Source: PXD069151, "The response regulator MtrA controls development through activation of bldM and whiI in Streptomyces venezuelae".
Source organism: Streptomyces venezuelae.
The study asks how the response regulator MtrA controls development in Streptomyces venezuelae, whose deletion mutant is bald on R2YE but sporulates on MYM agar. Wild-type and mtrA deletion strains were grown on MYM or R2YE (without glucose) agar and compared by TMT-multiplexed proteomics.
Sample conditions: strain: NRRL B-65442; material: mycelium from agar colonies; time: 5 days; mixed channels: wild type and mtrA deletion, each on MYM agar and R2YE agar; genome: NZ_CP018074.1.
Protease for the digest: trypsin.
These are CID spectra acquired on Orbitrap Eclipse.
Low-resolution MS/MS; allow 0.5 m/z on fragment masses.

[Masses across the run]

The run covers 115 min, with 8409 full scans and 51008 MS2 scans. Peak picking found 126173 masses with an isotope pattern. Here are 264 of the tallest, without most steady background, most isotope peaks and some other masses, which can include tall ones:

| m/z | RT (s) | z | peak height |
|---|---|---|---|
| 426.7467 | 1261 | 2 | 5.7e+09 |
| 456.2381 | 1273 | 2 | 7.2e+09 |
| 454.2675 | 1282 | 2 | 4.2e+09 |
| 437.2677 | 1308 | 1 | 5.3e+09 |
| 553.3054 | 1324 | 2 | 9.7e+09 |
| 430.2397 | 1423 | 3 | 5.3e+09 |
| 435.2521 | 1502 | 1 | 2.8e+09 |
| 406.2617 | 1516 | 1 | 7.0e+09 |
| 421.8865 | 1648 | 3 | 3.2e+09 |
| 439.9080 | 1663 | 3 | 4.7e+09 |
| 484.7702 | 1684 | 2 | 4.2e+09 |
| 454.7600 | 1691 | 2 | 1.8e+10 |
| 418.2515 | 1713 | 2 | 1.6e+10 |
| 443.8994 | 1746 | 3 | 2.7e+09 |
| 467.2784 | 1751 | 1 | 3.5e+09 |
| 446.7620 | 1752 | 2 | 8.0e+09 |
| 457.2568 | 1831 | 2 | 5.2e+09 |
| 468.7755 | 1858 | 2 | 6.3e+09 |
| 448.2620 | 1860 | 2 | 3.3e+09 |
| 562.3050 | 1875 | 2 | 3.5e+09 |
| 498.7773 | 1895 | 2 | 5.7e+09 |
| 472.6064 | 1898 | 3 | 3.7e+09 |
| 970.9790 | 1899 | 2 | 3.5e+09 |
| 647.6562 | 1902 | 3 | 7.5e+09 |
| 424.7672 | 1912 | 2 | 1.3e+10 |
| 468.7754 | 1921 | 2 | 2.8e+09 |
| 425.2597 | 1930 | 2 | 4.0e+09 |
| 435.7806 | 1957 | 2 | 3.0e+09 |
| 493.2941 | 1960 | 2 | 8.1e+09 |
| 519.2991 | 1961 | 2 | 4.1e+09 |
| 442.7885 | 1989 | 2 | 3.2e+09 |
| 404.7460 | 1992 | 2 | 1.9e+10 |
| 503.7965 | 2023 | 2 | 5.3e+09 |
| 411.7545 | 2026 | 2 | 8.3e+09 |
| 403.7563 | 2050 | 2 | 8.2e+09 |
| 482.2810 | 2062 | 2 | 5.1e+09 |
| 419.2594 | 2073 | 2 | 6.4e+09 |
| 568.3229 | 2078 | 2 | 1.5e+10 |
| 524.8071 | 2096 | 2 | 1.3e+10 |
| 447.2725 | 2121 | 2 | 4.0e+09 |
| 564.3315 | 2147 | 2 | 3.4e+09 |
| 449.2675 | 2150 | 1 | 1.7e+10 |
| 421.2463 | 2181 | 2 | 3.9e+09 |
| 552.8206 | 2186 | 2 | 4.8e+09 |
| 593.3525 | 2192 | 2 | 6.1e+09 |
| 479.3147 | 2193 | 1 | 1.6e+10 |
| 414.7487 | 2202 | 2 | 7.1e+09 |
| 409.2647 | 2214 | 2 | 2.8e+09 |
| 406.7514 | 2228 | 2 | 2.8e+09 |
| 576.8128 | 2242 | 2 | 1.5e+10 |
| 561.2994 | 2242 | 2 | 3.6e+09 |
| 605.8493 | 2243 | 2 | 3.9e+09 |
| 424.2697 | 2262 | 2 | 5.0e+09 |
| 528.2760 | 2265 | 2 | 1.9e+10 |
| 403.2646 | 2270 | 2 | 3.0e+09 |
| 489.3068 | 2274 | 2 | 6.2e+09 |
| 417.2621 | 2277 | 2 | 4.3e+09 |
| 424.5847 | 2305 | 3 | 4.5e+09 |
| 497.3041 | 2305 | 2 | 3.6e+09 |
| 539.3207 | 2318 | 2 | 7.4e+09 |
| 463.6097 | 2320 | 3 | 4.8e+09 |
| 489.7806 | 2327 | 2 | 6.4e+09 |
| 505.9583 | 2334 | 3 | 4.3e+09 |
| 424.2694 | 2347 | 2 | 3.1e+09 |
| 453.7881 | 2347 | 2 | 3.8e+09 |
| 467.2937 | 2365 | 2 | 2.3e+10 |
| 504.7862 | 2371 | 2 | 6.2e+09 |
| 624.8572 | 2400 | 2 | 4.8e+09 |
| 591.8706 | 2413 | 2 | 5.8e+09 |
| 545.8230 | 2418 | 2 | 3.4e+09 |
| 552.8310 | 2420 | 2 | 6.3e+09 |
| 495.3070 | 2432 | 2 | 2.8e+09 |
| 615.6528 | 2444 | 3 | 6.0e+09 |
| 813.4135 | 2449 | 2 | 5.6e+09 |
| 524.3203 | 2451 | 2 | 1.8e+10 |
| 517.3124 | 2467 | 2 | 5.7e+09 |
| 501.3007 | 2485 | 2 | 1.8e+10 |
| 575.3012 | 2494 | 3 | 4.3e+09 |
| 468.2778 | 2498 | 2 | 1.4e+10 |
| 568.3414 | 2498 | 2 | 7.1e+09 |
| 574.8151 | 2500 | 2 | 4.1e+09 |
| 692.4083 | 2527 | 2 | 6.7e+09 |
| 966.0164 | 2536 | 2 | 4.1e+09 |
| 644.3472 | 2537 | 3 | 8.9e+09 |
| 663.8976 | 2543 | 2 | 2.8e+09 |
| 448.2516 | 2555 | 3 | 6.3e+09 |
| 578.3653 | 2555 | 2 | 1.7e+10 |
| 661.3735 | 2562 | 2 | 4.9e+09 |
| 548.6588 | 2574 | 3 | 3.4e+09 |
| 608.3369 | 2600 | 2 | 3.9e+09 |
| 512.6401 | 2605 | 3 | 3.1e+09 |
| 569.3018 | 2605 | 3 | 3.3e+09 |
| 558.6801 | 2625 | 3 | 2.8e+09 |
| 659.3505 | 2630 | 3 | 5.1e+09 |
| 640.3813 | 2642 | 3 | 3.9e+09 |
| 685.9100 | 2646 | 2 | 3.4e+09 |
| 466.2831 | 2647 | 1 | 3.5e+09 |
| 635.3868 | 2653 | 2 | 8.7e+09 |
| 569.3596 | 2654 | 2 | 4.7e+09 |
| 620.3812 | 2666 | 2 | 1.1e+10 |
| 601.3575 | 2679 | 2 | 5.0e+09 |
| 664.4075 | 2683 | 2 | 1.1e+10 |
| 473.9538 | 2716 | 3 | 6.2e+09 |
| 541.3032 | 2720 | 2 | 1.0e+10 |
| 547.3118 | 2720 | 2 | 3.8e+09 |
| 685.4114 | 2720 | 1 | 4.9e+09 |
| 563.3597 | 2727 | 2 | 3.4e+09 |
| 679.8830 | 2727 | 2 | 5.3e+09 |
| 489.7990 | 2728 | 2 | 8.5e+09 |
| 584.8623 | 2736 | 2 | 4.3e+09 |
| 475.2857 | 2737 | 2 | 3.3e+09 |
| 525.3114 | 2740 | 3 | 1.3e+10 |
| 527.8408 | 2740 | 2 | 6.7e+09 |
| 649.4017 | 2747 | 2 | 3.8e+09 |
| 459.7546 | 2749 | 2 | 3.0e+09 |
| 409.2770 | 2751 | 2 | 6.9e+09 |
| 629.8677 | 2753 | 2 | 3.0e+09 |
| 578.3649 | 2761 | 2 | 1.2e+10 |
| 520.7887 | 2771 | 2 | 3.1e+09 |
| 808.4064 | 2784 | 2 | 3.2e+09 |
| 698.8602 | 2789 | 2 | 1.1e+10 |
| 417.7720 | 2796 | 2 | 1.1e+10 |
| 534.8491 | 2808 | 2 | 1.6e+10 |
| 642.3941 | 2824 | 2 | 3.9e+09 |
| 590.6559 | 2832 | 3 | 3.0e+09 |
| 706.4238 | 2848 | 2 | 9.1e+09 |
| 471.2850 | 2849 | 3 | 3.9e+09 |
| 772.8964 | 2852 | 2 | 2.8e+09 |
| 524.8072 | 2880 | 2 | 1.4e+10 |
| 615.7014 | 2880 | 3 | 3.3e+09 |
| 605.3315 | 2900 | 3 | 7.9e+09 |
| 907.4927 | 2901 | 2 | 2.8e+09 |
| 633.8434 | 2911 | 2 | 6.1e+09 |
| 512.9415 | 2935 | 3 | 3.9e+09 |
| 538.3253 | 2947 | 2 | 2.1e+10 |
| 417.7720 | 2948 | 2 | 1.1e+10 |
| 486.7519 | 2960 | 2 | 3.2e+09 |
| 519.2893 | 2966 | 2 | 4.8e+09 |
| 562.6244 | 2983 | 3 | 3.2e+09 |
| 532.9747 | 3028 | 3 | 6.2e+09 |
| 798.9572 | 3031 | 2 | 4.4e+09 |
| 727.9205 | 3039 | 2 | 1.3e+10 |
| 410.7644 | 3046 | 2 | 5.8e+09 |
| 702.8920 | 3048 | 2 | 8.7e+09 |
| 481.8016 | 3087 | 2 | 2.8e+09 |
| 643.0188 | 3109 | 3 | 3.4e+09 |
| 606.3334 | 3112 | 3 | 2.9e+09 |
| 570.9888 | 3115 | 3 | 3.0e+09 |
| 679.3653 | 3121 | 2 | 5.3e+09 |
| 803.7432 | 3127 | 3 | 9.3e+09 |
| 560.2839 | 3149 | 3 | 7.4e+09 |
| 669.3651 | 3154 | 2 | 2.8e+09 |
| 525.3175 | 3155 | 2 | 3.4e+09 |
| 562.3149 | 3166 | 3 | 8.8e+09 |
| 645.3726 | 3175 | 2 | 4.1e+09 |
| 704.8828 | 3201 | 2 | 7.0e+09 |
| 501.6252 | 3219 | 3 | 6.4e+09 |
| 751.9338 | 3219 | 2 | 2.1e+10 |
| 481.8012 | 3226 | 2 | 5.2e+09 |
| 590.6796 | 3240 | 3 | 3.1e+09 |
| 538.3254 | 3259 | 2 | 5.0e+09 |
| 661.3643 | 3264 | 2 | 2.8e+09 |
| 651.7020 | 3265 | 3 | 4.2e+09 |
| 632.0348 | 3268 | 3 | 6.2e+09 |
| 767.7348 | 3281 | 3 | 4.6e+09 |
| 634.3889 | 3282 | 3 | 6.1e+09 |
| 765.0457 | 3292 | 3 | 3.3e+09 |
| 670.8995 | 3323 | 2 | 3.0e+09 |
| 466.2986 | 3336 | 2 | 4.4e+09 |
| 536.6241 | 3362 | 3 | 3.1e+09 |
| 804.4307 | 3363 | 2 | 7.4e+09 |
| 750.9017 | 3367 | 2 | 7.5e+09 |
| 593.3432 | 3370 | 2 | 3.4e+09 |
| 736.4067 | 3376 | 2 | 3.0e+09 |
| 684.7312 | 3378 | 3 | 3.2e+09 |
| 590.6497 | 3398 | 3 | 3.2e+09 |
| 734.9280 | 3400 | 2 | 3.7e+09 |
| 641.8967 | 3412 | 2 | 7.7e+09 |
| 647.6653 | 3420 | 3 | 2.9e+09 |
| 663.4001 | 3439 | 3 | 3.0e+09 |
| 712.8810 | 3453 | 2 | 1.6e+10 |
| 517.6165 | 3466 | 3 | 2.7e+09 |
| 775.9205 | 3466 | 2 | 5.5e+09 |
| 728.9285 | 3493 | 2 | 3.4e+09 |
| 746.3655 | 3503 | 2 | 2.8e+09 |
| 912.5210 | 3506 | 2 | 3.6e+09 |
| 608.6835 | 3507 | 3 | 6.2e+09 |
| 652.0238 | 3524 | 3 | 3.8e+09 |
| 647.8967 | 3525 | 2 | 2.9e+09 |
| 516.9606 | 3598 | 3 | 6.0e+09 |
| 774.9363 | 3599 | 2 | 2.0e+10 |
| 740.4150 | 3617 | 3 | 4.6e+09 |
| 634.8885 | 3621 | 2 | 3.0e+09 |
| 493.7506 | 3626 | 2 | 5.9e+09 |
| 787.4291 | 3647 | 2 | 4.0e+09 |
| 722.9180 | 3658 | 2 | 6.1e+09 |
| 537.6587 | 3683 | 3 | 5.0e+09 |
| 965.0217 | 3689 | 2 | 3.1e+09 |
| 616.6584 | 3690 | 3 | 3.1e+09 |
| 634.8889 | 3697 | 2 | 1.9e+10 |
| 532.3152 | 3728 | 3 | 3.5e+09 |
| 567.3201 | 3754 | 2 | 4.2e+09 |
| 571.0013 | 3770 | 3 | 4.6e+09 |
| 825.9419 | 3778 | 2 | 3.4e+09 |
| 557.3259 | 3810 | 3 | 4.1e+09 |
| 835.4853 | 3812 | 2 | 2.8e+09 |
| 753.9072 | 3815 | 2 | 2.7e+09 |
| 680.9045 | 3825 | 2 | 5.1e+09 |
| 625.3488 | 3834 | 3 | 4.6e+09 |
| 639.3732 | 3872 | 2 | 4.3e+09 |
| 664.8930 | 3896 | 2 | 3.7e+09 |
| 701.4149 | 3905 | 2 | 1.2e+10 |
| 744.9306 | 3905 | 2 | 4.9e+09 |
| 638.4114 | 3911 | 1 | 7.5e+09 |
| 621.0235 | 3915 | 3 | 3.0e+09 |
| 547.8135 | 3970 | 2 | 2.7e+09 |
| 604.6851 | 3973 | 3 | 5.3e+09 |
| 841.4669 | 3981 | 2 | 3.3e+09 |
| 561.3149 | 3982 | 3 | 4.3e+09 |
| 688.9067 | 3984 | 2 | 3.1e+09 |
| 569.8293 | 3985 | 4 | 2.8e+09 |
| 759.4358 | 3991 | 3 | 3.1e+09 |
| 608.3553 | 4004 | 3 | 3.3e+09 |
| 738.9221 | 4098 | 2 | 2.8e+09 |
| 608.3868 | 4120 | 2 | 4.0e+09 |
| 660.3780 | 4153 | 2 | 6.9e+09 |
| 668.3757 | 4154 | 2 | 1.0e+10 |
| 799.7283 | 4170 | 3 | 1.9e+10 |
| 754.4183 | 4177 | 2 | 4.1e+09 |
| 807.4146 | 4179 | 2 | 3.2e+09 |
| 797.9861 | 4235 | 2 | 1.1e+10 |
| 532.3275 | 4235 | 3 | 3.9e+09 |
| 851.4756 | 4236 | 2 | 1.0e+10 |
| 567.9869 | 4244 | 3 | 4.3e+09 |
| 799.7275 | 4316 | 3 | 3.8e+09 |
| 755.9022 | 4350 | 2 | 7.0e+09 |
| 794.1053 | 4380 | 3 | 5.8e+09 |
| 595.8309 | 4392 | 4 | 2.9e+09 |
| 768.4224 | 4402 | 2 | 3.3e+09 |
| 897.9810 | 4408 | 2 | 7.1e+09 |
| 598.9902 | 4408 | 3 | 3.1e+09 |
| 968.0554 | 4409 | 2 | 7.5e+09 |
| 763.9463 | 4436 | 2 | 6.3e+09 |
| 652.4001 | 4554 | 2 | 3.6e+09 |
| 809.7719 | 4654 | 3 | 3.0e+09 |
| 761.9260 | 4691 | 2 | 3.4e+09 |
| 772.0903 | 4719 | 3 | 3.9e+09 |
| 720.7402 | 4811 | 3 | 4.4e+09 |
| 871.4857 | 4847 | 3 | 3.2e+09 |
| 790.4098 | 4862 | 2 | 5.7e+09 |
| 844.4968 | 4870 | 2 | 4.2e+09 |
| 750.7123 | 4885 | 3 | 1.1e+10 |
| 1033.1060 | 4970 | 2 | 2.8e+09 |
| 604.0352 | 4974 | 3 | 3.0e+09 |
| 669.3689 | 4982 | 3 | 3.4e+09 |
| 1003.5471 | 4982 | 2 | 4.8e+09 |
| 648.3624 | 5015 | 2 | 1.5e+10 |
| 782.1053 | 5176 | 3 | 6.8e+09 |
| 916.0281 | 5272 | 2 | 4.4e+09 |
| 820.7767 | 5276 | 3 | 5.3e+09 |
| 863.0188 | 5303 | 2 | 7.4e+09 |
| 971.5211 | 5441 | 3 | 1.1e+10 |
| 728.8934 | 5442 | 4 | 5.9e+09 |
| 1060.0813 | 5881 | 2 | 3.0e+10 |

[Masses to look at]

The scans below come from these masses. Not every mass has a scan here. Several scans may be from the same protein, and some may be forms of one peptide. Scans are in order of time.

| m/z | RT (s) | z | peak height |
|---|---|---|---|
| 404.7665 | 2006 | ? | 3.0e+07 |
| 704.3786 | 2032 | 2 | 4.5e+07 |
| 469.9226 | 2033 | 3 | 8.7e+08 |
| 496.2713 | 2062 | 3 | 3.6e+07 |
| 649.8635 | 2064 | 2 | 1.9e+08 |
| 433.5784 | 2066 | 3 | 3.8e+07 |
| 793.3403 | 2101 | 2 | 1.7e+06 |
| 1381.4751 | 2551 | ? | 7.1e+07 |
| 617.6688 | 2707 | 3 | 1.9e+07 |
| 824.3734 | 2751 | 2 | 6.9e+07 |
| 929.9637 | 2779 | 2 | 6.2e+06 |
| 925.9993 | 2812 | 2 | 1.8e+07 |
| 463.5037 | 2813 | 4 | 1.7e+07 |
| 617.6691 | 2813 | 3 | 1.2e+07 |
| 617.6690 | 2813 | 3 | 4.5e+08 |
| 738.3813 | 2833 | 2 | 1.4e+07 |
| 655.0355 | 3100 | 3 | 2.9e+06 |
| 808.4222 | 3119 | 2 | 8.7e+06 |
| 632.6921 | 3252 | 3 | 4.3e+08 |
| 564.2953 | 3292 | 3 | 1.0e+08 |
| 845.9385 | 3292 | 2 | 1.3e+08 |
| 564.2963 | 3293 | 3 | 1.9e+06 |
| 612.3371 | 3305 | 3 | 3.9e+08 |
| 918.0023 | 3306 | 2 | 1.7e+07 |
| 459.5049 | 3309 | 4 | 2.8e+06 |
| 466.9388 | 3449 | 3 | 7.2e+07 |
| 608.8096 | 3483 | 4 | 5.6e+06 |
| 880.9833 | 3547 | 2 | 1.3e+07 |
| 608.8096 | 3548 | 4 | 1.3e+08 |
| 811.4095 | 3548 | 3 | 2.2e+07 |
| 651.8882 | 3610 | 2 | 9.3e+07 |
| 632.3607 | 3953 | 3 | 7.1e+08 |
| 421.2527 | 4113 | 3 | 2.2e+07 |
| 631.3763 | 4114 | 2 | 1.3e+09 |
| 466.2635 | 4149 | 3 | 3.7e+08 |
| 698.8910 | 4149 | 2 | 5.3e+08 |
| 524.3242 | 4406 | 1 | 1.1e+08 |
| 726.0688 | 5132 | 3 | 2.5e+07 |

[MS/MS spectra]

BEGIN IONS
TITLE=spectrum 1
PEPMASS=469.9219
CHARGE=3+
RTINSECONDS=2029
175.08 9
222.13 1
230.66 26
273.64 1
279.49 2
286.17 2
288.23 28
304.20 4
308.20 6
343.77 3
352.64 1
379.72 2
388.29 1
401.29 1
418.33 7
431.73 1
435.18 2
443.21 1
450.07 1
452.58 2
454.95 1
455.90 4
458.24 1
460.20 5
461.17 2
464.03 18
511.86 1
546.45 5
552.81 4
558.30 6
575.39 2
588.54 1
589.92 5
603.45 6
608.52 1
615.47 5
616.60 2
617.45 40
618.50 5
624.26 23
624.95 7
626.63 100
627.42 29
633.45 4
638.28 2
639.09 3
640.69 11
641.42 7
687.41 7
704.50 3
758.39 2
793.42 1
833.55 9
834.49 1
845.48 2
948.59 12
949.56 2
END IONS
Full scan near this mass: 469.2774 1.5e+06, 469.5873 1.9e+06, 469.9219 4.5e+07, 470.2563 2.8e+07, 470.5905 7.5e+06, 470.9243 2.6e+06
Fragment ions:
- 175.08: y1
- 304.20: y2
- 460.20: y3
- 230.66: y3^2+
- 288.23: y4^2+
- 418.33: b1
- 546.45: b2
- 633.45: b3
- 704.50: b4
- 833.55: b5
- 948.59: b6
- 552.81: b7^2+
- 617.45: b8^2+
- 558.30: y4-17
- 758.39: y6-17
- 615.47: b3-18
- 464.03: precursor-18^3+
- 461.17: y3 M+1
- 616.60: b3-18 M+1
- 834.49: b5 M+1
- 949.56: b6 M+1
Suggested sequence: (+304.21)-LQSAEDRER
Confidence: 0.99
From: Fumarate reductase iron-sulfur subunit (DEJ47_23430, A0A5P2BKW2)

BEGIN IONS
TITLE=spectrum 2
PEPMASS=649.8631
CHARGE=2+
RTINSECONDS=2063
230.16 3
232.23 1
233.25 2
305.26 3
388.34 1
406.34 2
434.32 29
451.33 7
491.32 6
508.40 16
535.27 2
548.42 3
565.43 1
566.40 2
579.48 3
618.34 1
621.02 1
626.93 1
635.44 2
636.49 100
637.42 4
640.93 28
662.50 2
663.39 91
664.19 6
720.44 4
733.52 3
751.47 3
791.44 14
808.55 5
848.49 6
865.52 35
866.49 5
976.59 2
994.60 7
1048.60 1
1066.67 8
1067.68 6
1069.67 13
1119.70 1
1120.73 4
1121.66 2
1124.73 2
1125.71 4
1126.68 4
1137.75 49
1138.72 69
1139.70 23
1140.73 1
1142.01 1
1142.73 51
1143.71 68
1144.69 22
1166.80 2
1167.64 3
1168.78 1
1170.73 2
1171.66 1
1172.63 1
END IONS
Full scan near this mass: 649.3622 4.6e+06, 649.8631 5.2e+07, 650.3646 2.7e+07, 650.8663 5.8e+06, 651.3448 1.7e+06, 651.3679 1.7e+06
Fragment ions:
- 451.33: y1
- 508.40: y2
- 579.48: y3
- 636.49: y4
- 751.47: y5
- 808.55: y6
- 865.52: y7
- 434.32: b1
- 491.32: b2
- 548.42: b3
- 663.39: b4
- 720.44: b5
- 791.44: b6
- 733.52: y5-18
- 406.34: a1
- 635.44: a4
- 640.93: precursor-18^2+
- 637.42: y4 M+1
- 866.49: y7 M+1
Suggested sequence: (+304.21)-EGGDGAGK(+304.21)
Confidence: 0.99
From: Thymidylate kinase (tmk, A0A5P2AV14)

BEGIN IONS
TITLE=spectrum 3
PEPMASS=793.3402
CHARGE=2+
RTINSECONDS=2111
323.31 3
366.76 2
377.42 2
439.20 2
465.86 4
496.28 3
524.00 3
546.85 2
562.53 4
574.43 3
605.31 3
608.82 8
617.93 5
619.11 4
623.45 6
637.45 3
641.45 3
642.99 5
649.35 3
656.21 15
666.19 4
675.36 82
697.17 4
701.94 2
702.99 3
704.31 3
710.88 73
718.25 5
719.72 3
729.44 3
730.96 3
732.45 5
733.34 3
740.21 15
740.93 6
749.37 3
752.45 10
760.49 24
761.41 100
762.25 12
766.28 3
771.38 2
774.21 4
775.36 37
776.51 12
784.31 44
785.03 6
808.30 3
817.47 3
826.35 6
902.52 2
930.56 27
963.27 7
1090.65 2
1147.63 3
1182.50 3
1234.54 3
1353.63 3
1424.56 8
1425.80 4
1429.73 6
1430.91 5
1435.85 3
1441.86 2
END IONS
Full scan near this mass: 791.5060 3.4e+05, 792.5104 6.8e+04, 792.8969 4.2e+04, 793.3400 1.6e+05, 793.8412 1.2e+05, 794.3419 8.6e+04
Fragment ions:
- 439.20: y4
- 496.28: y5
- 656.21: y6
- 826.35: y8
- 623.45: b3
- 760.49: b4
- 817.47: b5
- 930.56: b6
- 1090.65: b7
- 1147.63: b8
- 1234.54: b9
- 675.36: b10^2+
- 710.88: b11^2+
- 808.30: y8-18
- 605.31: b3-18
- 608.82: b9-18^2+
- 732.45: a4
- 902.52: a6
- 784.31: precursor-18^2+
Suggested sequence: (+304.21)-SC(+57.02)AHGIC(+57.02)GSDAM(+15.99)
Confidence: 0.99
From: Fumarate reductase iron-sulfur subunit (DEJ47_23430, A0A5P2BKW2)

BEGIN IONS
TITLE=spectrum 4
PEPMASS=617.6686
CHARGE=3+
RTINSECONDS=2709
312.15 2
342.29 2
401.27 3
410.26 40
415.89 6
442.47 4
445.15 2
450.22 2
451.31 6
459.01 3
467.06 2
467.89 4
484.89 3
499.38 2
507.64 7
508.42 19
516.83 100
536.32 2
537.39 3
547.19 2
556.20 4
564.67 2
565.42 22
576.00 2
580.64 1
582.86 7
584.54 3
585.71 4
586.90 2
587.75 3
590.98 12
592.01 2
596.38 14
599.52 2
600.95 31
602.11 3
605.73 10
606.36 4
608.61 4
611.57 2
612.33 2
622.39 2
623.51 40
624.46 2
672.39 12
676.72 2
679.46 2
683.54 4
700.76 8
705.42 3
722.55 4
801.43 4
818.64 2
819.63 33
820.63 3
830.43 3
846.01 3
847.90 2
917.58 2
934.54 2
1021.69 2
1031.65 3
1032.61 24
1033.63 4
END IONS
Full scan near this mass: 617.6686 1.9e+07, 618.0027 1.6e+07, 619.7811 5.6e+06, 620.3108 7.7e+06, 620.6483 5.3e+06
Fragment ions:
- 508.42: y2
- 623.51: y3
- 722.55: y4
- 819.63: y5
- 410.26: y5^2+
- 934.54: y6
- 467.89: y6^2+
- 1021.69: y7
- 442.47: b1
- 499.38: b2
- 683.54: b4
- 342.29: b4^2+
- 415.89: b5^2+
- 917.58: b6
- 1032.61: b7
- 516.83: b7^2+
- 565.42: b8^2+
- 672.39: b10^2+
- 700.76: b11^2+
- 584.54: a3
- 624.46: y3 M+1
- 820.63: y5 M+1
- 1033.63: b7 M+1
Suggested sequence: (+304.21)-HGLAM(+15.99)SDPVDGK(+304.21)
Confidence: 0.99
From: Oxidoreductase (DEJ48_05185, A0A5P2BRD3)

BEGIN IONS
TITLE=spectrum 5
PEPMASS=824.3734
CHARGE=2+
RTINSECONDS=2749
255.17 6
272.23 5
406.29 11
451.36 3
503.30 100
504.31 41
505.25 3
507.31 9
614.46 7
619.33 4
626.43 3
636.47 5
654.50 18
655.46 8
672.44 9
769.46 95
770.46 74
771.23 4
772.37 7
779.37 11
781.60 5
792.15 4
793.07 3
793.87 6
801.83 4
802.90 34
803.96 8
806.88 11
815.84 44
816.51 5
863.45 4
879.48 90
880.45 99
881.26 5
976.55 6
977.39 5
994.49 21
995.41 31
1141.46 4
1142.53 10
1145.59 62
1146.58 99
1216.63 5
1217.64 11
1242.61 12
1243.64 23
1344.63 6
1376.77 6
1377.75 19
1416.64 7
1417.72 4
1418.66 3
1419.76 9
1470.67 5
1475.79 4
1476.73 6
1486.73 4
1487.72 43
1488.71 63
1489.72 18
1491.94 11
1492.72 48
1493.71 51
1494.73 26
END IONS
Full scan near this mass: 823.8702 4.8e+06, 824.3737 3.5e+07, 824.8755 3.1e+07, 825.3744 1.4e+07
Fragment ions:
- 272.23: y2
- 503.30: y4
- 879.48: y7
- 994.49: y8
- 1141.46: y9
- 1242.61: y10
- 406.29: b1
- 507.31: b2
- 654.50: b3
- 769.46: b4
- 1145.59: b7
- 1216.63: b8
- 1376.77: b9
- 255.17: y2-17
- 976.55: y8-18
- 636.47: b3-18
- 626.43: a3
- 815.84: precursor-18^2+
- 504.31: y4 M+1
- 655.46: b3 M+1
Suggested sequence: (+304.21)-TTFN(+0.98)C(+57.02)TDAC(+57.02)PR
Confidence: 0.99
From: Fumarate reductase iron-sulfur subunit (DEJ47_23430, A0A5P2BKW2)

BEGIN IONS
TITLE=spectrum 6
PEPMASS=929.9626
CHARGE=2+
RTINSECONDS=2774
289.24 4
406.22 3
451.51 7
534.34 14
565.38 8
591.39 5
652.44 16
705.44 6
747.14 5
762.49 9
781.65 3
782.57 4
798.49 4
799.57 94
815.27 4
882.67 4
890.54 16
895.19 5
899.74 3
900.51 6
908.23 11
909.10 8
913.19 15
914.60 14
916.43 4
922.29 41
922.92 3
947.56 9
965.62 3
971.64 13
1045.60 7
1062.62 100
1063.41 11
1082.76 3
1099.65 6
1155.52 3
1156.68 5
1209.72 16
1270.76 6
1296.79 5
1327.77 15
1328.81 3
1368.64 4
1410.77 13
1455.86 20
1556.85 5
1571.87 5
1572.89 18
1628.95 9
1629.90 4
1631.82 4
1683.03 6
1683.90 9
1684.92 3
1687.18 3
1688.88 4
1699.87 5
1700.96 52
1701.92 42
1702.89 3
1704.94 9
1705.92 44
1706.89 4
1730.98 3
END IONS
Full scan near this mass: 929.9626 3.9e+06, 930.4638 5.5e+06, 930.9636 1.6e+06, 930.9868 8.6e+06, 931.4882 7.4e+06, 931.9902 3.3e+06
Fragment ions: no ion series assigned
Suggested sequence: unassigned

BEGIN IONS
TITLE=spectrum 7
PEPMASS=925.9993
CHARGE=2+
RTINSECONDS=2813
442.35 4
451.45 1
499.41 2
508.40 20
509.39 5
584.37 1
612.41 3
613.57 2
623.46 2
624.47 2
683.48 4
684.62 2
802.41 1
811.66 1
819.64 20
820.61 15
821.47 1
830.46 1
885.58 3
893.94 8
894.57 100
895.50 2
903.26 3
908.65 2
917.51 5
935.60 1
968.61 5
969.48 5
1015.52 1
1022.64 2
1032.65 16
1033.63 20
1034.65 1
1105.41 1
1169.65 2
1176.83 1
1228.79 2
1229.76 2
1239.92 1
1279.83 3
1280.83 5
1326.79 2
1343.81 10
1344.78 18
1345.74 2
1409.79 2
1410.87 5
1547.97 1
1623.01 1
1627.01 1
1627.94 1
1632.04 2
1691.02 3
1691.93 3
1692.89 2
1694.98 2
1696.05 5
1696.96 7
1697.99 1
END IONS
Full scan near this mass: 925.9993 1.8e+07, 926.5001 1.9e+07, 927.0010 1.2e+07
Same neutral mass as scan 4, at another charge, but 2 min later. The peaks in common include that scan's b1, b4, b7, y2, y3 and y5.
Fragment ions:
- 508.40: y2
- 623.46: y3
- 819.64: y5
- 442.35: b1
- 612.41: b3
- 683.48: b4
- 1032.65: b7
- 1228.79: b9
- 1343.81: b10
- 509.39: y2 M+1
- 684.62: b4 M+1
- 1229.76: b9 M+1
Suggested sequence: (+304.21)-HGLAM(+15.99)SDPVDGK(+304.21)
Confidence: 0.99
From: Oxidoreductase (DEJ48_05185, A0A5P2BRD3)

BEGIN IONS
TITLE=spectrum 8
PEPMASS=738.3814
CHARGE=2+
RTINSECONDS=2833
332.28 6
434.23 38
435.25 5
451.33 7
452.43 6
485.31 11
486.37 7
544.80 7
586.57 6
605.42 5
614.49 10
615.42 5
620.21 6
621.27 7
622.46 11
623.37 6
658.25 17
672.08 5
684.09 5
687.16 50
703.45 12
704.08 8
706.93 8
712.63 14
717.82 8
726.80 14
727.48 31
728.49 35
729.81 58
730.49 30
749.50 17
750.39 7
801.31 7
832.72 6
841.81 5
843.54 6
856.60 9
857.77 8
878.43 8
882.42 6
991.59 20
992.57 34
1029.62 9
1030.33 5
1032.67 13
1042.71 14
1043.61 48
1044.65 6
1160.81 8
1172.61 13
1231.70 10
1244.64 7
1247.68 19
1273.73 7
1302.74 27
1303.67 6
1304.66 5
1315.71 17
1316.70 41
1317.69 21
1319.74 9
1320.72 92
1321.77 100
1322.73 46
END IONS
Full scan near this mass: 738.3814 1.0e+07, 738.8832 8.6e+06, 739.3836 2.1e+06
Fragment ions:
- 485.31: y5
- 727.48: y7
- 856.60: y8
- 1042.71: y9
- 434.23: b1
- 749.50: b3
- 991.59: b5
- 1273.73: a9
- 729.81: precursor-18^2+
- 435.25: b1 M+1
- 750.39: b3 M+1
Suggested sequence: (+304.21)-EWEQNPAAAR
Confidence: 0.50
From: D-alanine--D-alanine ligase (ddl, A0A5P2AMV3), if the peptide is right

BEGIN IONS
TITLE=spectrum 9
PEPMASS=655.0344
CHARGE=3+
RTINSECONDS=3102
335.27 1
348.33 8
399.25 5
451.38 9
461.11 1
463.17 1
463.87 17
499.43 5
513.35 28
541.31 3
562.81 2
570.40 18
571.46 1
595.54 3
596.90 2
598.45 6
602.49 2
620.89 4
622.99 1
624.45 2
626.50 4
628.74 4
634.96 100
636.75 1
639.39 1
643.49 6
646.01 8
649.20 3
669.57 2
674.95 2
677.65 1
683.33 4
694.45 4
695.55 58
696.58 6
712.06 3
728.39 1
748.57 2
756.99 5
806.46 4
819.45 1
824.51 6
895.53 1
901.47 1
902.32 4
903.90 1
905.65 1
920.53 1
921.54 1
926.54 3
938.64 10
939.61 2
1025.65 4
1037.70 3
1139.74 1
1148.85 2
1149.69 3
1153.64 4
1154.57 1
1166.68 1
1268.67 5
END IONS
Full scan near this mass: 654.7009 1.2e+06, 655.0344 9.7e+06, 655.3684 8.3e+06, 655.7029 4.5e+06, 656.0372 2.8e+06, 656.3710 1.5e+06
Fragment ions:
- 451.38: y1
- 598.45: y2
- 695.55: y3
- 348.33: y3^2+
- 824.51: y4
- 938.64: y5
- 1037.70: y6
- 1166.68: y7
- 712.06: y9^2+
- 541.31: b2
- 669.57: b3
- 399.25: b4^2+
- 926.54: b5
- 463.87: b5^2+
- 1025.65: b6
- 570.40: b7^2+
- 1268.67: b8
- 634.96: b8^2+
- 683.33: b9^2+
- 756.99: b10^2+
- 806.46: y4-18
- 1149.69: y7-17
- 513.35: b6^2+ or a2
- 696.58: y3 M+1
- 939.61: y5 M+1
Suggested sequence: (+304.21)-VHQQEVNEPFK(+304.21)
Confidence: 0.99
From: Small ribosomal subunit protein uS9 (rpsI, A0A5P2DSA3)

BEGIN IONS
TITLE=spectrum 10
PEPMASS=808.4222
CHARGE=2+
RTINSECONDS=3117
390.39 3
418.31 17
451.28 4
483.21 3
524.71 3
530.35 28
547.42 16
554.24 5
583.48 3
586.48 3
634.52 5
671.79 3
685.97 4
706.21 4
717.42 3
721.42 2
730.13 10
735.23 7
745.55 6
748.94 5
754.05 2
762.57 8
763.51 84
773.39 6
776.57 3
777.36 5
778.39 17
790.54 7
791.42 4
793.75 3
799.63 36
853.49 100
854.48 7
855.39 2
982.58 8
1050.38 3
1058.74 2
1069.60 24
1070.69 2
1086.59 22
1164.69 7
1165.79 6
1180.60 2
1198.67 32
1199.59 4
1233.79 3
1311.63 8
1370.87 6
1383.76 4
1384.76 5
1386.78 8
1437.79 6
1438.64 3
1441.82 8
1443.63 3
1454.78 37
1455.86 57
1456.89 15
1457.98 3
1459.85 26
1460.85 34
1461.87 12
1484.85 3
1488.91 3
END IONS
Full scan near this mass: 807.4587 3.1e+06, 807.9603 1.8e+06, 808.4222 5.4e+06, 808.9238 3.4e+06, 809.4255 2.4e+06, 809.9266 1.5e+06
Fragment ions:
- 530.35: y4
- 853.49: y7
- 982.58: y8
- 1069.60: y9
- 1198.67: y10
- 418.31: b1
- 547.42: b2
- 634.52: b3
- 763.51: b4
- 1086.59: b7
- 1233.79: b8
- 1370.87: b9
- 1441.82: b10
- 1180.60: y10-18
- 745.55: b4-18
- 390.39: a1
- 799.63: precursor-18^2+
- 854.48: y7 M+1
- 1070.69: y9 M+1
- 1199.59: y10 M+1
Suggested sequence: (+304.21)-LESEPPEFHAR
Confidence: 0.95
From: Thymidylate kinase (tmk, A0A5P2AV14)

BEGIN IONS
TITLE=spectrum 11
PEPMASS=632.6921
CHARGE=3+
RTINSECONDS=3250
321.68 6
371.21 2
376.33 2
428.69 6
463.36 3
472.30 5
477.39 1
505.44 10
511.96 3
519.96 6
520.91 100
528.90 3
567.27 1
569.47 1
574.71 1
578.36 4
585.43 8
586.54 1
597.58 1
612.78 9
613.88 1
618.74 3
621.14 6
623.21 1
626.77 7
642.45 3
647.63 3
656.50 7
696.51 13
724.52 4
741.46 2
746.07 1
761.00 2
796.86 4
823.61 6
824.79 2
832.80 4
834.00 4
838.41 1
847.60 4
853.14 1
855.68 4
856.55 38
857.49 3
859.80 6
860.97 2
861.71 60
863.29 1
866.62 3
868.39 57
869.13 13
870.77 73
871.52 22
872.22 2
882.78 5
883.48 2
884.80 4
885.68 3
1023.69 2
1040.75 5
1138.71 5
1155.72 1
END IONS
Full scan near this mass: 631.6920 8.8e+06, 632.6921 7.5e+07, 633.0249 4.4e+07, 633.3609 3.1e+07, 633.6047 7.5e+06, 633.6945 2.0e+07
Fragment ions:
- 585.43: y5
- 1040.75: y9
- 520.91: y9^2+
- 761.00: y13^2+
- 376.33: b1
- 505.44: b2
- 642.45: b3
- 856.55: b5
- 472.30: b6^2+
- 528.90: b7^2+
- 656.50: b9^2+
- 861.71: b13^2+
- 586.54: y5 M+1
- 857.49: b5 M+1
Suggested sequence: (+304.21)-AEHVDSLVRPALER
Confidence: 0.90
Runners-up: (+304.21)-AEHVDTVVRPALER, 0.05
The fragments do not clearly separate these candidates.
From: Thymidylate kinase (tmk, A0A5P2AV14)

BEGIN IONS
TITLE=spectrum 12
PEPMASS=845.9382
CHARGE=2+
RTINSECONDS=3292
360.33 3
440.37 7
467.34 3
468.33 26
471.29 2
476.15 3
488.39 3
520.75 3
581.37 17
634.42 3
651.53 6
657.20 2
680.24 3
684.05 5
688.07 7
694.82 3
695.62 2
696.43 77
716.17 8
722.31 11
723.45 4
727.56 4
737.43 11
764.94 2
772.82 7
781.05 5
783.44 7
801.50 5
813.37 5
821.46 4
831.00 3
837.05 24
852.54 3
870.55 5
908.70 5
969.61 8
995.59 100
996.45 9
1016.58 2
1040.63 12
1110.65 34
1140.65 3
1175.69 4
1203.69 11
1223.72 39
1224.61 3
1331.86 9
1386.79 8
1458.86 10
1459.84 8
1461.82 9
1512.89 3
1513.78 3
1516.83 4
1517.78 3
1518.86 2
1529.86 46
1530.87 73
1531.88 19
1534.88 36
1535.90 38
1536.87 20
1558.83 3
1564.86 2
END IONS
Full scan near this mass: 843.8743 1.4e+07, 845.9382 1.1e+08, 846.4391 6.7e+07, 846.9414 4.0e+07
Fragment ions:
- 360.33: y4
- 488.39: y5
- 651.53: y6
- 722.31: y7
- 821.46: y8
- 995.59: y10
- 1110.65: y11
- 1223.72: y12
- 468.33: b1
- 581.37: b2
- 696.43: b3
- 783.44: b4
- 870.55: b5
- 969.61: b6
- 1040.63: b7
- 1203.69: b8
- 1331.86: b9
- 1459.84: b11
- 1516.83: b12
- 471.29: y5-17
- 634.42: y6-17
- 852.54: b5-18
- 440.37: a1
- 1175.69: a8
- 837.05: precursor-18^2+
- 723.45: y7 M+1
- 996.45: y10 M+1
- 1224.61: y12 M+1
- 1517.78: b12 M+1
Suggested sequence: (+304.21)-YIDSSVAYQGAGR
Confidence: 0.99
From: Thymidylate kinase (tmk, A0A5P2AV14)

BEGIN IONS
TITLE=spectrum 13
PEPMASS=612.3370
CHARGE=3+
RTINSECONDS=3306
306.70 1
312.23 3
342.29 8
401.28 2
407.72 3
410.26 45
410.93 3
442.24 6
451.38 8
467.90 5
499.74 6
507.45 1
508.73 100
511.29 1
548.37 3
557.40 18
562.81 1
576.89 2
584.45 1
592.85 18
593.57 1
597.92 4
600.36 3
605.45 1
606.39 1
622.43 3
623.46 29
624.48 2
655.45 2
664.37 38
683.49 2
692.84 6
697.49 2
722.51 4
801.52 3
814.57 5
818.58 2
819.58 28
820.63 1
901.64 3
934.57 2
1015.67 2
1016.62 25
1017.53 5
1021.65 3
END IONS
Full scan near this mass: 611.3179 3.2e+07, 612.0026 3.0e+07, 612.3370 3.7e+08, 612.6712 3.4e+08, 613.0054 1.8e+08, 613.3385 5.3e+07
Compared with scan 4, the neutral mass is about 15.99 Da lighter. The peaks in common include scan 4's b4^2+, y3, y4, y5, y5^2+, y6, y6^2+ and y7. Moved by the same mass, divided by the ion's charge: scan 4's b6 to 901.64, b7 to 1016.62, b7^2+ to 508.73, b8^2+ to 557.40, b10^2+ to 664.37.
Fragment ions:
- 623.46: y3
- 722.51: y4
- 819.58: y5
- 410.26: y5^2+
- 934.57: y6
- 467.90: y6^2+
- 1021.65: y7
- 576.89: y8^2+
- 683.49: b4
- 342.29: b4^2+
- 814.57: b5
- 901.64: b6
- 1016.62: b7
- 508.73: b7^2+
- 557.40: b8^2+
- 664.37: b10^2+
- 801.52: y5-18
- 548.37: b8-18^2+
- 597.92: b9-18^2+
- 624.48: y3 M+1
- 820.63: y5 M+1
- 1017.53: b7 M+1
Suggested sequence: (+304.21)-HGLAMSDPVDGK(+304.21)
Confidence: 0.99
From: Oxidoreductase (DEJ48_05185, A0A5P2BRD3)

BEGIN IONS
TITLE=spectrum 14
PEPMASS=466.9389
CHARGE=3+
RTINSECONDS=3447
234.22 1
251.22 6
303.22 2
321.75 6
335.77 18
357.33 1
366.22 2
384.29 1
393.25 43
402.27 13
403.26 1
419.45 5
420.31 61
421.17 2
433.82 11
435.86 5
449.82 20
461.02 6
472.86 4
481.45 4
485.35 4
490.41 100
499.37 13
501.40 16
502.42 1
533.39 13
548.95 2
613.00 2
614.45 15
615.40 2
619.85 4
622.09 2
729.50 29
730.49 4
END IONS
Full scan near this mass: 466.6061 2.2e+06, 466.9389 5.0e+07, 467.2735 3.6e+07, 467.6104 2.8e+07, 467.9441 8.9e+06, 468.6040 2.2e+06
Fragment ions:
- 303.22: y2
- 402.27: y3
- 501.40: y4
- 251.22: y4^2+
- 614.45: y5
- 729.50: y6
- 433.82: y7^2+
- 490.41: y8^2+
- 420.31: b1
- 533.39: b2
- 335.77: b3^2+
- 393.25: b4^2+
- 449.82: b5^2+
- 499.37: b6^2+
- 548.95: b7^2+
- 481.45: y8-18^2+
- 461.02: precursor-18^3+
- 403.26: y3 M+1
- 421.17: b1 M+1
- 502.42: y4 M+1
- 615.40: y5 M+1
- 730.49: y6 M+1
Suggested sequence: (+304.21)-DLHDLVVQR
Confidence: 0.99
From: Histidine kinase (DEJ49_10935, A0A5P2CSI7)

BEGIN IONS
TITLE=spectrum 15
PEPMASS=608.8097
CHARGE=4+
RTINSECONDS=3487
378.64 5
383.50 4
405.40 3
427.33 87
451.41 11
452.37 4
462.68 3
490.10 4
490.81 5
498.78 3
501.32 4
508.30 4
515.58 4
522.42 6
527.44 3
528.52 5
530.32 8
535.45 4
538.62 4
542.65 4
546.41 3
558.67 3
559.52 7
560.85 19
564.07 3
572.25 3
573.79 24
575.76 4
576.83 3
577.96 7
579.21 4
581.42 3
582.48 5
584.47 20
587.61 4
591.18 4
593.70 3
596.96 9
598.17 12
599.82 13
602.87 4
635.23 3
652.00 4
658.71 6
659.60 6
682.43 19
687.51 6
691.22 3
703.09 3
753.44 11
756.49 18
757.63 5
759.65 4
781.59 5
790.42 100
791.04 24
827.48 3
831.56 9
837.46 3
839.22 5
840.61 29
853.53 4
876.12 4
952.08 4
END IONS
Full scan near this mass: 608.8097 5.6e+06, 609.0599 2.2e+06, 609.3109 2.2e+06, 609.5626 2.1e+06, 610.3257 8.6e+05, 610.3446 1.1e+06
Fragment ions:
- 530.32: y4
- 756.49: y6
- 853.53: y7
- 427.33: y7^2+
- 599.82: y10^2+
- 840.61: y14^2+
- 560.85: y14^3+
- 584.47: y15^3+
- 753.44: b4
- 790.42: b11^2+
- 831.56: y14-18^2+
- 682.43: b3 or b9^2+
- 757.63: y6 M+1
Suggested sequence: (+304.21)-FTEAPDRLESEPPEFHAR
Confidence: 0.99
From: Thymidylate kinase (tmk, A0A5P2AV14)

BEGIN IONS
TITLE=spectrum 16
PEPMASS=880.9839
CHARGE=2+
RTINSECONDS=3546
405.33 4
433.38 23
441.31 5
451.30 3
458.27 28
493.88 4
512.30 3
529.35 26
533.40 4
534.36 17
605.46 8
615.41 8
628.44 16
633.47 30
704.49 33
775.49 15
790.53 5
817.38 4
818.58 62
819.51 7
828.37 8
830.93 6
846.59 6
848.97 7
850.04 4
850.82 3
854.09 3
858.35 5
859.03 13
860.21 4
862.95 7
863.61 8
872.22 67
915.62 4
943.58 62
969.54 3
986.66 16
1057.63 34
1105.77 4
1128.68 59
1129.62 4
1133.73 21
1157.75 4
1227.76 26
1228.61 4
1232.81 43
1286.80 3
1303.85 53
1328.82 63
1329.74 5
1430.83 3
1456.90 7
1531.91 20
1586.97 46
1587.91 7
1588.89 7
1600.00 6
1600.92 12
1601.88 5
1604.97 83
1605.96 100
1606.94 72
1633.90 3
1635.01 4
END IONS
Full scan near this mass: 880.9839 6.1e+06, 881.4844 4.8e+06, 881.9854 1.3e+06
Fragment ions:
- 458.27: y4
- 529.35: y5
- 628.44: y6
- 775.49: y7
- 846.59: y8
- 943.58: y9
- 1057.63: y10
- 1128.68: y11
- 1227.76: y12
- 1328.82: y13
- 433.38: b1
- 534.36: b2
- 633.47: b3
- 704.49: b4
- 818.58: b5
- 915.62: b6
- 986.66: b7
- 1133.73: b8
- 1232.81: b9
- 1303.85: b10
- 1586.97: b13
- 441.31: y4-17
- 512.30: y5-17
- 615.41: b3-18
- 969.54: b7-17
- 1286.80: b10-17
- 405.33: a1
- 605.46: a3
- 790.53: a5
- 1105.77: a8
- 872.22: precursor-18^2+
- 819.51: b5 M+1
- 1129.62: y11 M+1
- 1228.61: y12 M+1
- 1329.74: y13 M+1
- 1587.91: b13 M+1
Suggested sequence: (+304.21)-QTVANPAFVAPADR
Confidence: 0.99
From: Lantipeptide synthetase (DEJ50_02610, A0A5P2CVH4)

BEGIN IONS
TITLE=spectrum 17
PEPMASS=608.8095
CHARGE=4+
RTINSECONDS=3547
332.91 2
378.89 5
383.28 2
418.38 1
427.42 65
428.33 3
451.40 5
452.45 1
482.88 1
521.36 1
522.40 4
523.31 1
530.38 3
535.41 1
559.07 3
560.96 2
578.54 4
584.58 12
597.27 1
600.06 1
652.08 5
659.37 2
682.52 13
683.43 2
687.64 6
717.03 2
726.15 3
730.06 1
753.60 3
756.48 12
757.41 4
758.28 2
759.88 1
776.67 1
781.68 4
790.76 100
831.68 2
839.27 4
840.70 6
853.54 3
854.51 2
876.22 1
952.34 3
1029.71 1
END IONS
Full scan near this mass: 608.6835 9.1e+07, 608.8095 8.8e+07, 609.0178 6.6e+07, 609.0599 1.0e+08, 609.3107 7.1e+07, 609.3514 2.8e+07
The same precursor as scan 15. Recurring here: scan 15's b11^2+, y4, y6, y7, y7^2+, y14^2+ and y15^3+.
Fragment ions:
- 530.38: y4
- 659.37: y5
- 756.48: y6
- 378.89: y6^2+
- 853.54: y7
- 427.42: y7^2+
- 840.70: y14^2+
- 584.58: y15^3+
- 790.76: b11^2+
- 839.27: b12^2+
- 952.34: b14^2+
- 781.68: b11-18^2+
- 682.52: b3 or b9^2+
- 757.41: y6 M+1
- 854.51: y7 M+1
Suggested sequence: (+304.21)-FTEAPDRLESEPPEFHAR
Confidence: 0.99
From: Thymidylate kinase (tmk, A0A5P2AV14)

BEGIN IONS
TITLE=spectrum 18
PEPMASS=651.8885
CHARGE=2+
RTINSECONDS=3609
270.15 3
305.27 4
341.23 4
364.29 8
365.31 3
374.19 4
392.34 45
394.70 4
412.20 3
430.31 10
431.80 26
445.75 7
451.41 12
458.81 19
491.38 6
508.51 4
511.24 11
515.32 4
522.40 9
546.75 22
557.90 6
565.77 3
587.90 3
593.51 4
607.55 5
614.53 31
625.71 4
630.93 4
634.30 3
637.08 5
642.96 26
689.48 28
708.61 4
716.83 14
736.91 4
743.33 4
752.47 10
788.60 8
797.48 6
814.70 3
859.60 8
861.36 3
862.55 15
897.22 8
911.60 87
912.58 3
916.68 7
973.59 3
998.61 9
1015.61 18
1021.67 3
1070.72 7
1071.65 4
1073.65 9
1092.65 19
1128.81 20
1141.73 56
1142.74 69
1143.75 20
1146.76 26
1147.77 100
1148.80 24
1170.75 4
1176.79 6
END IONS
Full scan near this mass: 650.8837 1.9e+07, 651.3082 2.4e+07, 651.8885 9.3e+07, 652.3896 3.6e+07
Fragment ions: no ion series assigned
Suggested sequence: unassigned

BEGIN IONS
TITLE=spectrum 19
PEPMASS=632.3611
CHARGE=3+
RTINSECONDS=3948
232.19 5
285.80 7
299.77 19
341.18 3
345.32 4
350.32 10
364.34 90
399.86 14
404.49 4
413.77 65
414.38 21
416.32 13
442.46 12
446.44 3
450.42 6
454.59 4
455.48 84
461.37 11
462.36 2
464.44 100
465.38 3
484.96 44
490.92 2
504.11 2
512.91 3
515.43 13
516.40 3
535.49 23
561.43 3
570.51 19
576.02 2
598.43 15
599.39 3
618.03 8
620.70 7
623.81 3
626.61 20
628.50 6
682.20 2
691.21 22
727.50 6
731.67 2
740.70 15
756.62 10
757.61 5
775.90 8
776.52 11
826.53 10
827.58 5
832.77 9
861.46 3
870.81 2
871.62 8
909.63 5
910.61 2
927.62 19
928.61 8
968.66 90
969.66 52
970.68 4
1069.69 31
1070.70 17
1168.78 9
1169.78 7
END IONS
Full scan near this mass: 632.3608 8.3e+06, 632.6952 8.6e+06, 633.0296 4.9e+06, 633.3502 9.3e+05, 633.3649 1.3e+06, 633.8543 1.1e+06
Fragment ions:
- 232.19: y2
- 345.32: y3
- 416.32: y4
- 515.43: y5
- 628.50: y6
- 756.62: y7
- 871.62: y8
- 968.66: y9
- 484.96: y9^2+
- 1069.69: y10
- 535.49: y10^2+
- 1168.78: y11
- 404.49: b1
- 461.37: b2
- 598.43: b3
- 299.77: b3^2+
- 727.50: b4
- 364.34: b4^2+
- 826.53: b5
- 413.77: b5^2+
- 927.62: b6
- 464.44: b6^2+
- 512.91: b7^2+
- 691.21: b10^2+
- 740.70: b11^2+
- 832.77: b13^2+
- 909.63: b6-18
- 561.43: b8-18^2+
- 570.51: b8^2+ or a3
- 626.61: precursor-18^3+
- 462.36: b2 M+1
- 516.40: y5 M+1
- 599.39: b3 M+1
- 757.61: y7 M+1
- 827.58: b5 M+1
- 910.61: b6-18 M+1
- 928.61: b6 M+1
- 969.66: y9 M+1
- 1070.70: y10 M+1
- 1169.78: y11 M+1
Suggested sequence: (+304.21)-VGHEVTPDQLVAIGR
Confidence: 0.99
From: Formyltetrahydrofolate deformylase (purU, A0A5P2D258)

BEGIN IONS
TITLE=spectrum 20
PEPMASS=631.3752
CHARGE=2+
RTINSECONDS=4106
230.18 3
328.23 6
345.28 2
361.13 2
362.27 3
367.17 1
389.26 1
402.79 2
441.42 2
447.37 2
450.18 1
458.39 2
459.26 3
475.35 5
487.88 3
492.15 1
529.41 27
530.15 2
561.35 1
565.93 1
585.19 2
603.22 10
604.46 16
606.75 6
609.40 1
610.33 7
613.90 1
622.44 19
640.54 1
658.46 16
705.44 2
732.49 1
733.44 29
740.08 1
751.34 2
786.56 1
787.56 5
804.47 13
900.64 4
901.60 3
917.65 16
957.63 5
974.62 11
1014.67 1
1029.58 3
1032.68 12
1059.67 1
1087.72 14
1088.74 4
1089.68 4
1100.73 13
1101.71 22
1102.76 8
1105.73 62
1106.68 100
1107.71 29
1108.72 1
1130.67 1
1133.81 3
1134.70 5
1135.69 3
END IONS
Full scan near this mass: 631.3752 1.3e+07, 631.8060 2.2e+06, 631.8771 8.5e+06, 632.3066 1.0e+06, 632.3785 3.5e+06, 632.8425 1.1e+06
Fragment ions:
- 345.28: y3
- 458.39: y4
- 529.41: y5
- 658.46: y6
- 787.56: y7
- 900.64: y8
- 362.27: b1
- 475.35: b2
- 604.46: b3
- 733.44: b4
- 804.47: b5
- 917.65: b6
- 974.62: b7
- 1087.72: b8
- 328.23: y3-17
- 441.42: y4-17
- 957.63: b7-17
- 622.44: precursor-18^2+
- 901.60: y8 M+1
- 1088.74: b8 M+1
Suggested sequence: (+304.21)-GIEEAIGLR
Confidence: 0.99
From: NADH dehydrogenase FAD-containing subunit (DEJ47_15485, A0A5P2BD41)

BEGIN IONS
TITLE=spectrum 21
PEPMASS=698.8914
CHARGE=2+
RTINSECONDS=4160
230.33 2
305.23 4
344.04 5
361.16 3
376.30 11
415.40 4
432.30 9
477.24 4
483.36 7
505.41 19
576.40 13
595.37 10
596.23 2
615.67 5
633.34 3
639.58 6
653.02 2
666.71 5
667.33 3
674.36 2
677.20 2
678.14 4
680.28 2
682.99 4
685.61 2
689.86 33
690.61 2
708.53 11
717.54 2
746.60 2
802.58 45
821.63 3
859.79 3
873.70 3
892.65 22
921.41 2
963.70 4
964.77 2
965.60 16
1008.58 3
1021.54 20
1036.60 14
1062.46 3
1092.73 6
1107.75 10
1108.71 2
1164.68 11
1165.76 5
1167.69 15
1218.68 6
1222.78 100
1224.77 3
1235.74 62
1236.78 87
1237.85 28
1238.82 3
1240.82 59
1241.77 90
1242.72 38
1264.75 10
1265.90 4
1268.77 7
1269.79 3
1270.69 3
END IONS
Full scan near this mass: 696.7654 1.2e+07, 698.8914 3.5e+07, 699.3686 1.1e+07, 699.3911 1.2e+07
Fragment ions:
- 361.16: y3
- 432.30: y4
- 595.37: y5
- 708.53: y6
- 821.63: y7
- 892.65: y8
- 1021.54: y9
- 376.30: b1
- 505.41: b2
- 576.40: b3
- 802.58: b5
- 965.60: b6
- 1036.60: b7
- 1107.75: b8
- 1222.78: b9
- 689.86: precursor-18^2+
- 596.23: y5 M+1
- 1108.71: b8 M+1
Suggested sequence: (+304.21)-AEALLYAADR
Confidence: 0.99
From: Thymidylate kinase (tmk, A0A5P2AV14)

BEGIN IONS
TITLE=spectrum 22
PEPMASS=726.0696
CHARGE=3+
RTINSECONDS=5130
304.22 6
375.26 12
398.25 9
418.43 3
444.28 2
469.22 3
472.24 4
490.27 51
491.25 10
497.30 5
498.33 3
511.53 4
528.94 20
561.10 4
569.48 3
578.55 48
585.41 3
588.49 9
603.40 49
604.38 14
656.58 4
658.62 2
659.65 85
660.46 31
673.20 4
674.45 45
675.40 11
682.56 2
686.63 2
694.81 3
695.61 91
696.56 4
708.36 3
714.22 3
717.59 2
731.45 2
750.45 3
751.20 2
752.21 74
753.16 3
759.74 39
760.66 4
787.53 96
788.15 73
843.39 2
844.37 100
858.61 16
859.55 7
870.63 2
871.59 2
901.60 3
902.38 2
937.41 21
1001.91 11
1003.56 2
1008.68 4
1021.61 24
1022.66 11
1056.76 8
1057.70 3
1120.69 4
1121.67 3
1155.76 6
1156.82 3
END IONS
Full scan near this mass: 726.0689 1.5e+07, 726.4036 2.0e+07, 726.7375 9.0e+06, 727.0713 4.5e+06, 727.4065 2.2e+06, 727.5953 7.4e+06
Fragment ions:
- 304.22: y2
- 375.26: y3
- 490.27: y4
- 603.40: y5
- 674.45: y6
- 787.53: y7
- 858.61: y8
- 1021.61: y9
- 511.53: y9^2+
- 1120.69: y10
- 561.10: y10^2+
- 682.56: y13^2+
- 759.74: y15^2+
- 418.43: b1
- 588.49: b3
- 870.63: b7
- 1056.76: b9
- 528.94: b9^2+
- 1155.76: b10
- 578.55: b10^2+
- 695.61: b12^2+
- 752.21: b13^2+
- 901.60: b16^2+
- 937.41: b17^2+
- 1001.91: b18^2+
- 585.41: y5-18
- 1003.56: y9-18
- 659.65: b4 or b11^2+
- 844.37: b15^2+ or y17^2+
- 491.25: y4 M+1
- 604.38: y5 M+1
- 675.40: y6 M+1
- 859.55: y8 M+1
- 1022.66: y9 M+1
- 1057.70: b9 M+1
- 1121.67: y10 M+1
- 1156.82: b10 M+1
Suggested sequence: (+304.21)-IAVAPGGGEVYALAIDAER
Confidence: 0.99
From: ATPase (DEJ46_21475, A0A5P2ATB2)

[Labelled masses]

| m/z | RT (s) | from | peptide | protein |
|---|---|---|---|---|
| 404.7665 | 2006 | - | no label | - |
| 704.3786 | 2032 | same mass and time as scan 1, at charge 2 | (+304.21)-LQSAEDRER | Fumarate reductase iron-sulfur subunit (A0A5P2BKW2) |
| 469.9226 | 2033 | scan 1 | (+304.21)-LQSAEDRER | Fumarate reductase iron-sulfur subunit (A0A5P2BKW2) |
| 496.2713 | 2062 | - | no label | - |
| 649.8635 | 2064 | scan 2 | (+304.21)-EGGDGAGK(+304.21) | tmk |
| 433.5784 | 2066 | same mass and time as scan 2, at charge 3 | (+304.21)-EGGDGAGK(+304.21) | tmk |
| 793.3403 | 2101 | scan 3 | (+304.21)-SC(+57.02)AHGIC(+57.02)GSDAM(+15.99) | Fumarate reductase iron-sulfur subunit (A0A5P2BKW2) |
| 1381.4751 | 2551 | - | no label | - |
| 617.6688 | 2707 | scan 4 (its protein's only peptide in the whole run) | (+304.21)-HGLAM(+15.99)SDPVDGK(+304.21) | Oxidoreductase (A0A5P2BRD3) (rests on one peptide) |
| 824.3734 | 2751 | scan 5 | (+304.21)-TTFN(+0.98)C(+57.02)TDAC(+57.02)PR | Fumarate reductase iron-sulfur subunit (A0A5P2BKW2) |
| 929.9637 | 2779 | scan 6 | no label | - |
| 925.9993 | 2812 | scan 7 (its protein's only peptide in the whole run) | (+304.21)-HGLAM(+15.99)SDPVDGK(+304.21) | Oxidoreductase (A0A5P2BRD3) (rests on one peptide) |
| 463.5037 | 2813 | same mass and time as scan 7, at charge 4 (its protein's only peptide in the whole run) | (+304.21)-HGLAM(+15.99)SDPVDGK(+304.21) | Oxidoreductase (A0A5P2BRD3) (rests on one peptide) |
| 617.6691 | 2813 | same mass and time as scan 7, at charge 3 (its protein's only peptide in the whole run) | (+304.21)-HGLAM(+15.99)SDPVDGK(+304.21) | Oxidoreductase (A0A5P2BRD3) (rests on one peptide) |
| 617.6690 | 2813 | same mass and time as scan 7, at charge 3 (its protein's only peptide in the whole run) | (+304.21)-HGLAM(+15.99)SDPVDGK(+304.21) | Oxidoreductase (A0A5P2BRD3) (rests on one peptide) |
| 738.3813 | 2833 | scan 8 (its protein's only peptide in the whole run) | (+304.21)-EWEQNPAAAR (uncertain) | ddl, if the peptide is right (rests on one peptide) |
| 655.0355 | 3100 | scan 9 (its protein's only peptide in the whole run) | (+304.21)-VHQQEVNEPFK(+304.21) | rpsI (rests on one peptide) |
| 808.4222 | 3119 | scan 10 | (+304.21)-LESEPPEFHAR | tmk |
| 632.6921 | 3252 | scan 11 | (+304.21)-AEHVDSLVRPALER | tmk |
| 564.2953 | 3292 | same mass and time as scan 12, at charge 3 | (+304.21)-YIDSSVAYQGAGR | tmk |
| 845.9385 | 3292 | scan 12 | (+304.21)-YIDSSVAYQGAGR | tmk |
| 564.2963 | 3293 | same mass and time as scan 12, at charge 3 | (+304.21)-YIDSSVAYQGAGR | tmk |
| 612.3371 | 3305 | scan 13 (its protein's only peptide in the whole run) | (+304.21)-HGLAMSDPVDGK(+304.21) | Oxidoreductase (A0A5P2BRD3) (rests on one peptide) |
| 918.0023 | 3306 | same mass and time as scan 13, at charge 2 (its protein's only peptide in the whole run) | (+304.21)-HGLAMSDPVDGK(+304.21) | Oxidoreductase (A0A5P2BRD3) (rests on one peptide) |
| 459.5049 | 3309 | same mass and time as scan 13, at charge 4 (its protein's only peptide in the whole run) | (+304.21)-HGLAMSDPVDGK(+304.21) | Oxidoreductase (A0A5P2BRD3) (rests on one peptide) |
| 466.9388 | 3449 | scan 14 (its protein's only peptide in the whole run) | (+304.21)-DLHDLVVQR | Histidine kinase (A0A5P2CSI7) (rests on one peptide) |
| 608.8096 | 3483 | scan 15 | (+304.21)-FTEAPDRLESEPPEFHAR | tmk |
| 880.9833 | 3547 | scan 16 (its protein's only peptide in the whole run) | (+304.21)-QTVANPAFVAPADR | Lantipeptide synthetase (A0A5P2CVH4) (rests on one peptide) |
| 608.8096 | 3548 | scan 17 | (+304.21)-FTEAPDRLESEPPEFHAR | tmk |
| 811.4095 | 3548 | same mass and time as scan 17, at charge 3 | (+304.21)-FTEAPDRLESEPPEFHAR | tmk |
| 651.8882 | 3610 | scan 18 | no label | - |
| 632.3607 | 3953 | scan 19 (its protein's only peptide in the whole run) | (+304.21)-VGHEVTPDQLVAIGR | purU (rests on one peptide) |
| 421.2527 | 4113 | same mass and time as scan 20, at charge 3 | (+304.21)-GIEEAIGLR | NADH dehydrogenase FAD-containing subunit (A0A5P2BD41) |
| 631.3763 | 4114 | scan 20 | (+304.21)-GIEEAIGLR | NADH dehydrogenase FAD-containing subunit (A0A5P2BD41) |
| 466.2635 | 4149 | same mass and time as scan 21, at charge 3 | (+304.21)-AEALLYAADR | tmk |
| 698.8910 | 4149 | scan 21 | (+304.21)-AEALLYAADR | tmk |
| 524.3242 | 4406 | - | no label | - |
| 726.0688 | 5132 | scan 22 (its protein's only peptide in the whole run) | (+304.21)-IAVAPGGGEVYALAIDAER | ATPase (A0A5P2ATB2) (rests on one peptide) |

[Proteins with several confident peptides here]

- Scans 1, 3 and 5: 3 peptides of Fumarate reductase iron-sulfur subunit (DEJ47_23430, A0A5P2BKW2). These scans cover residues 75-86, 153-161 and 226-236 of its 256 residues.
- Scans 2, 10, 11, 12, 15, 17 and 21: 6 peptides of Thymidylate kinase (tmk, A0A5P2AV14). These scans cover residues 523-530, 579-602, 611-623 and 660-677 of its 1126 residues.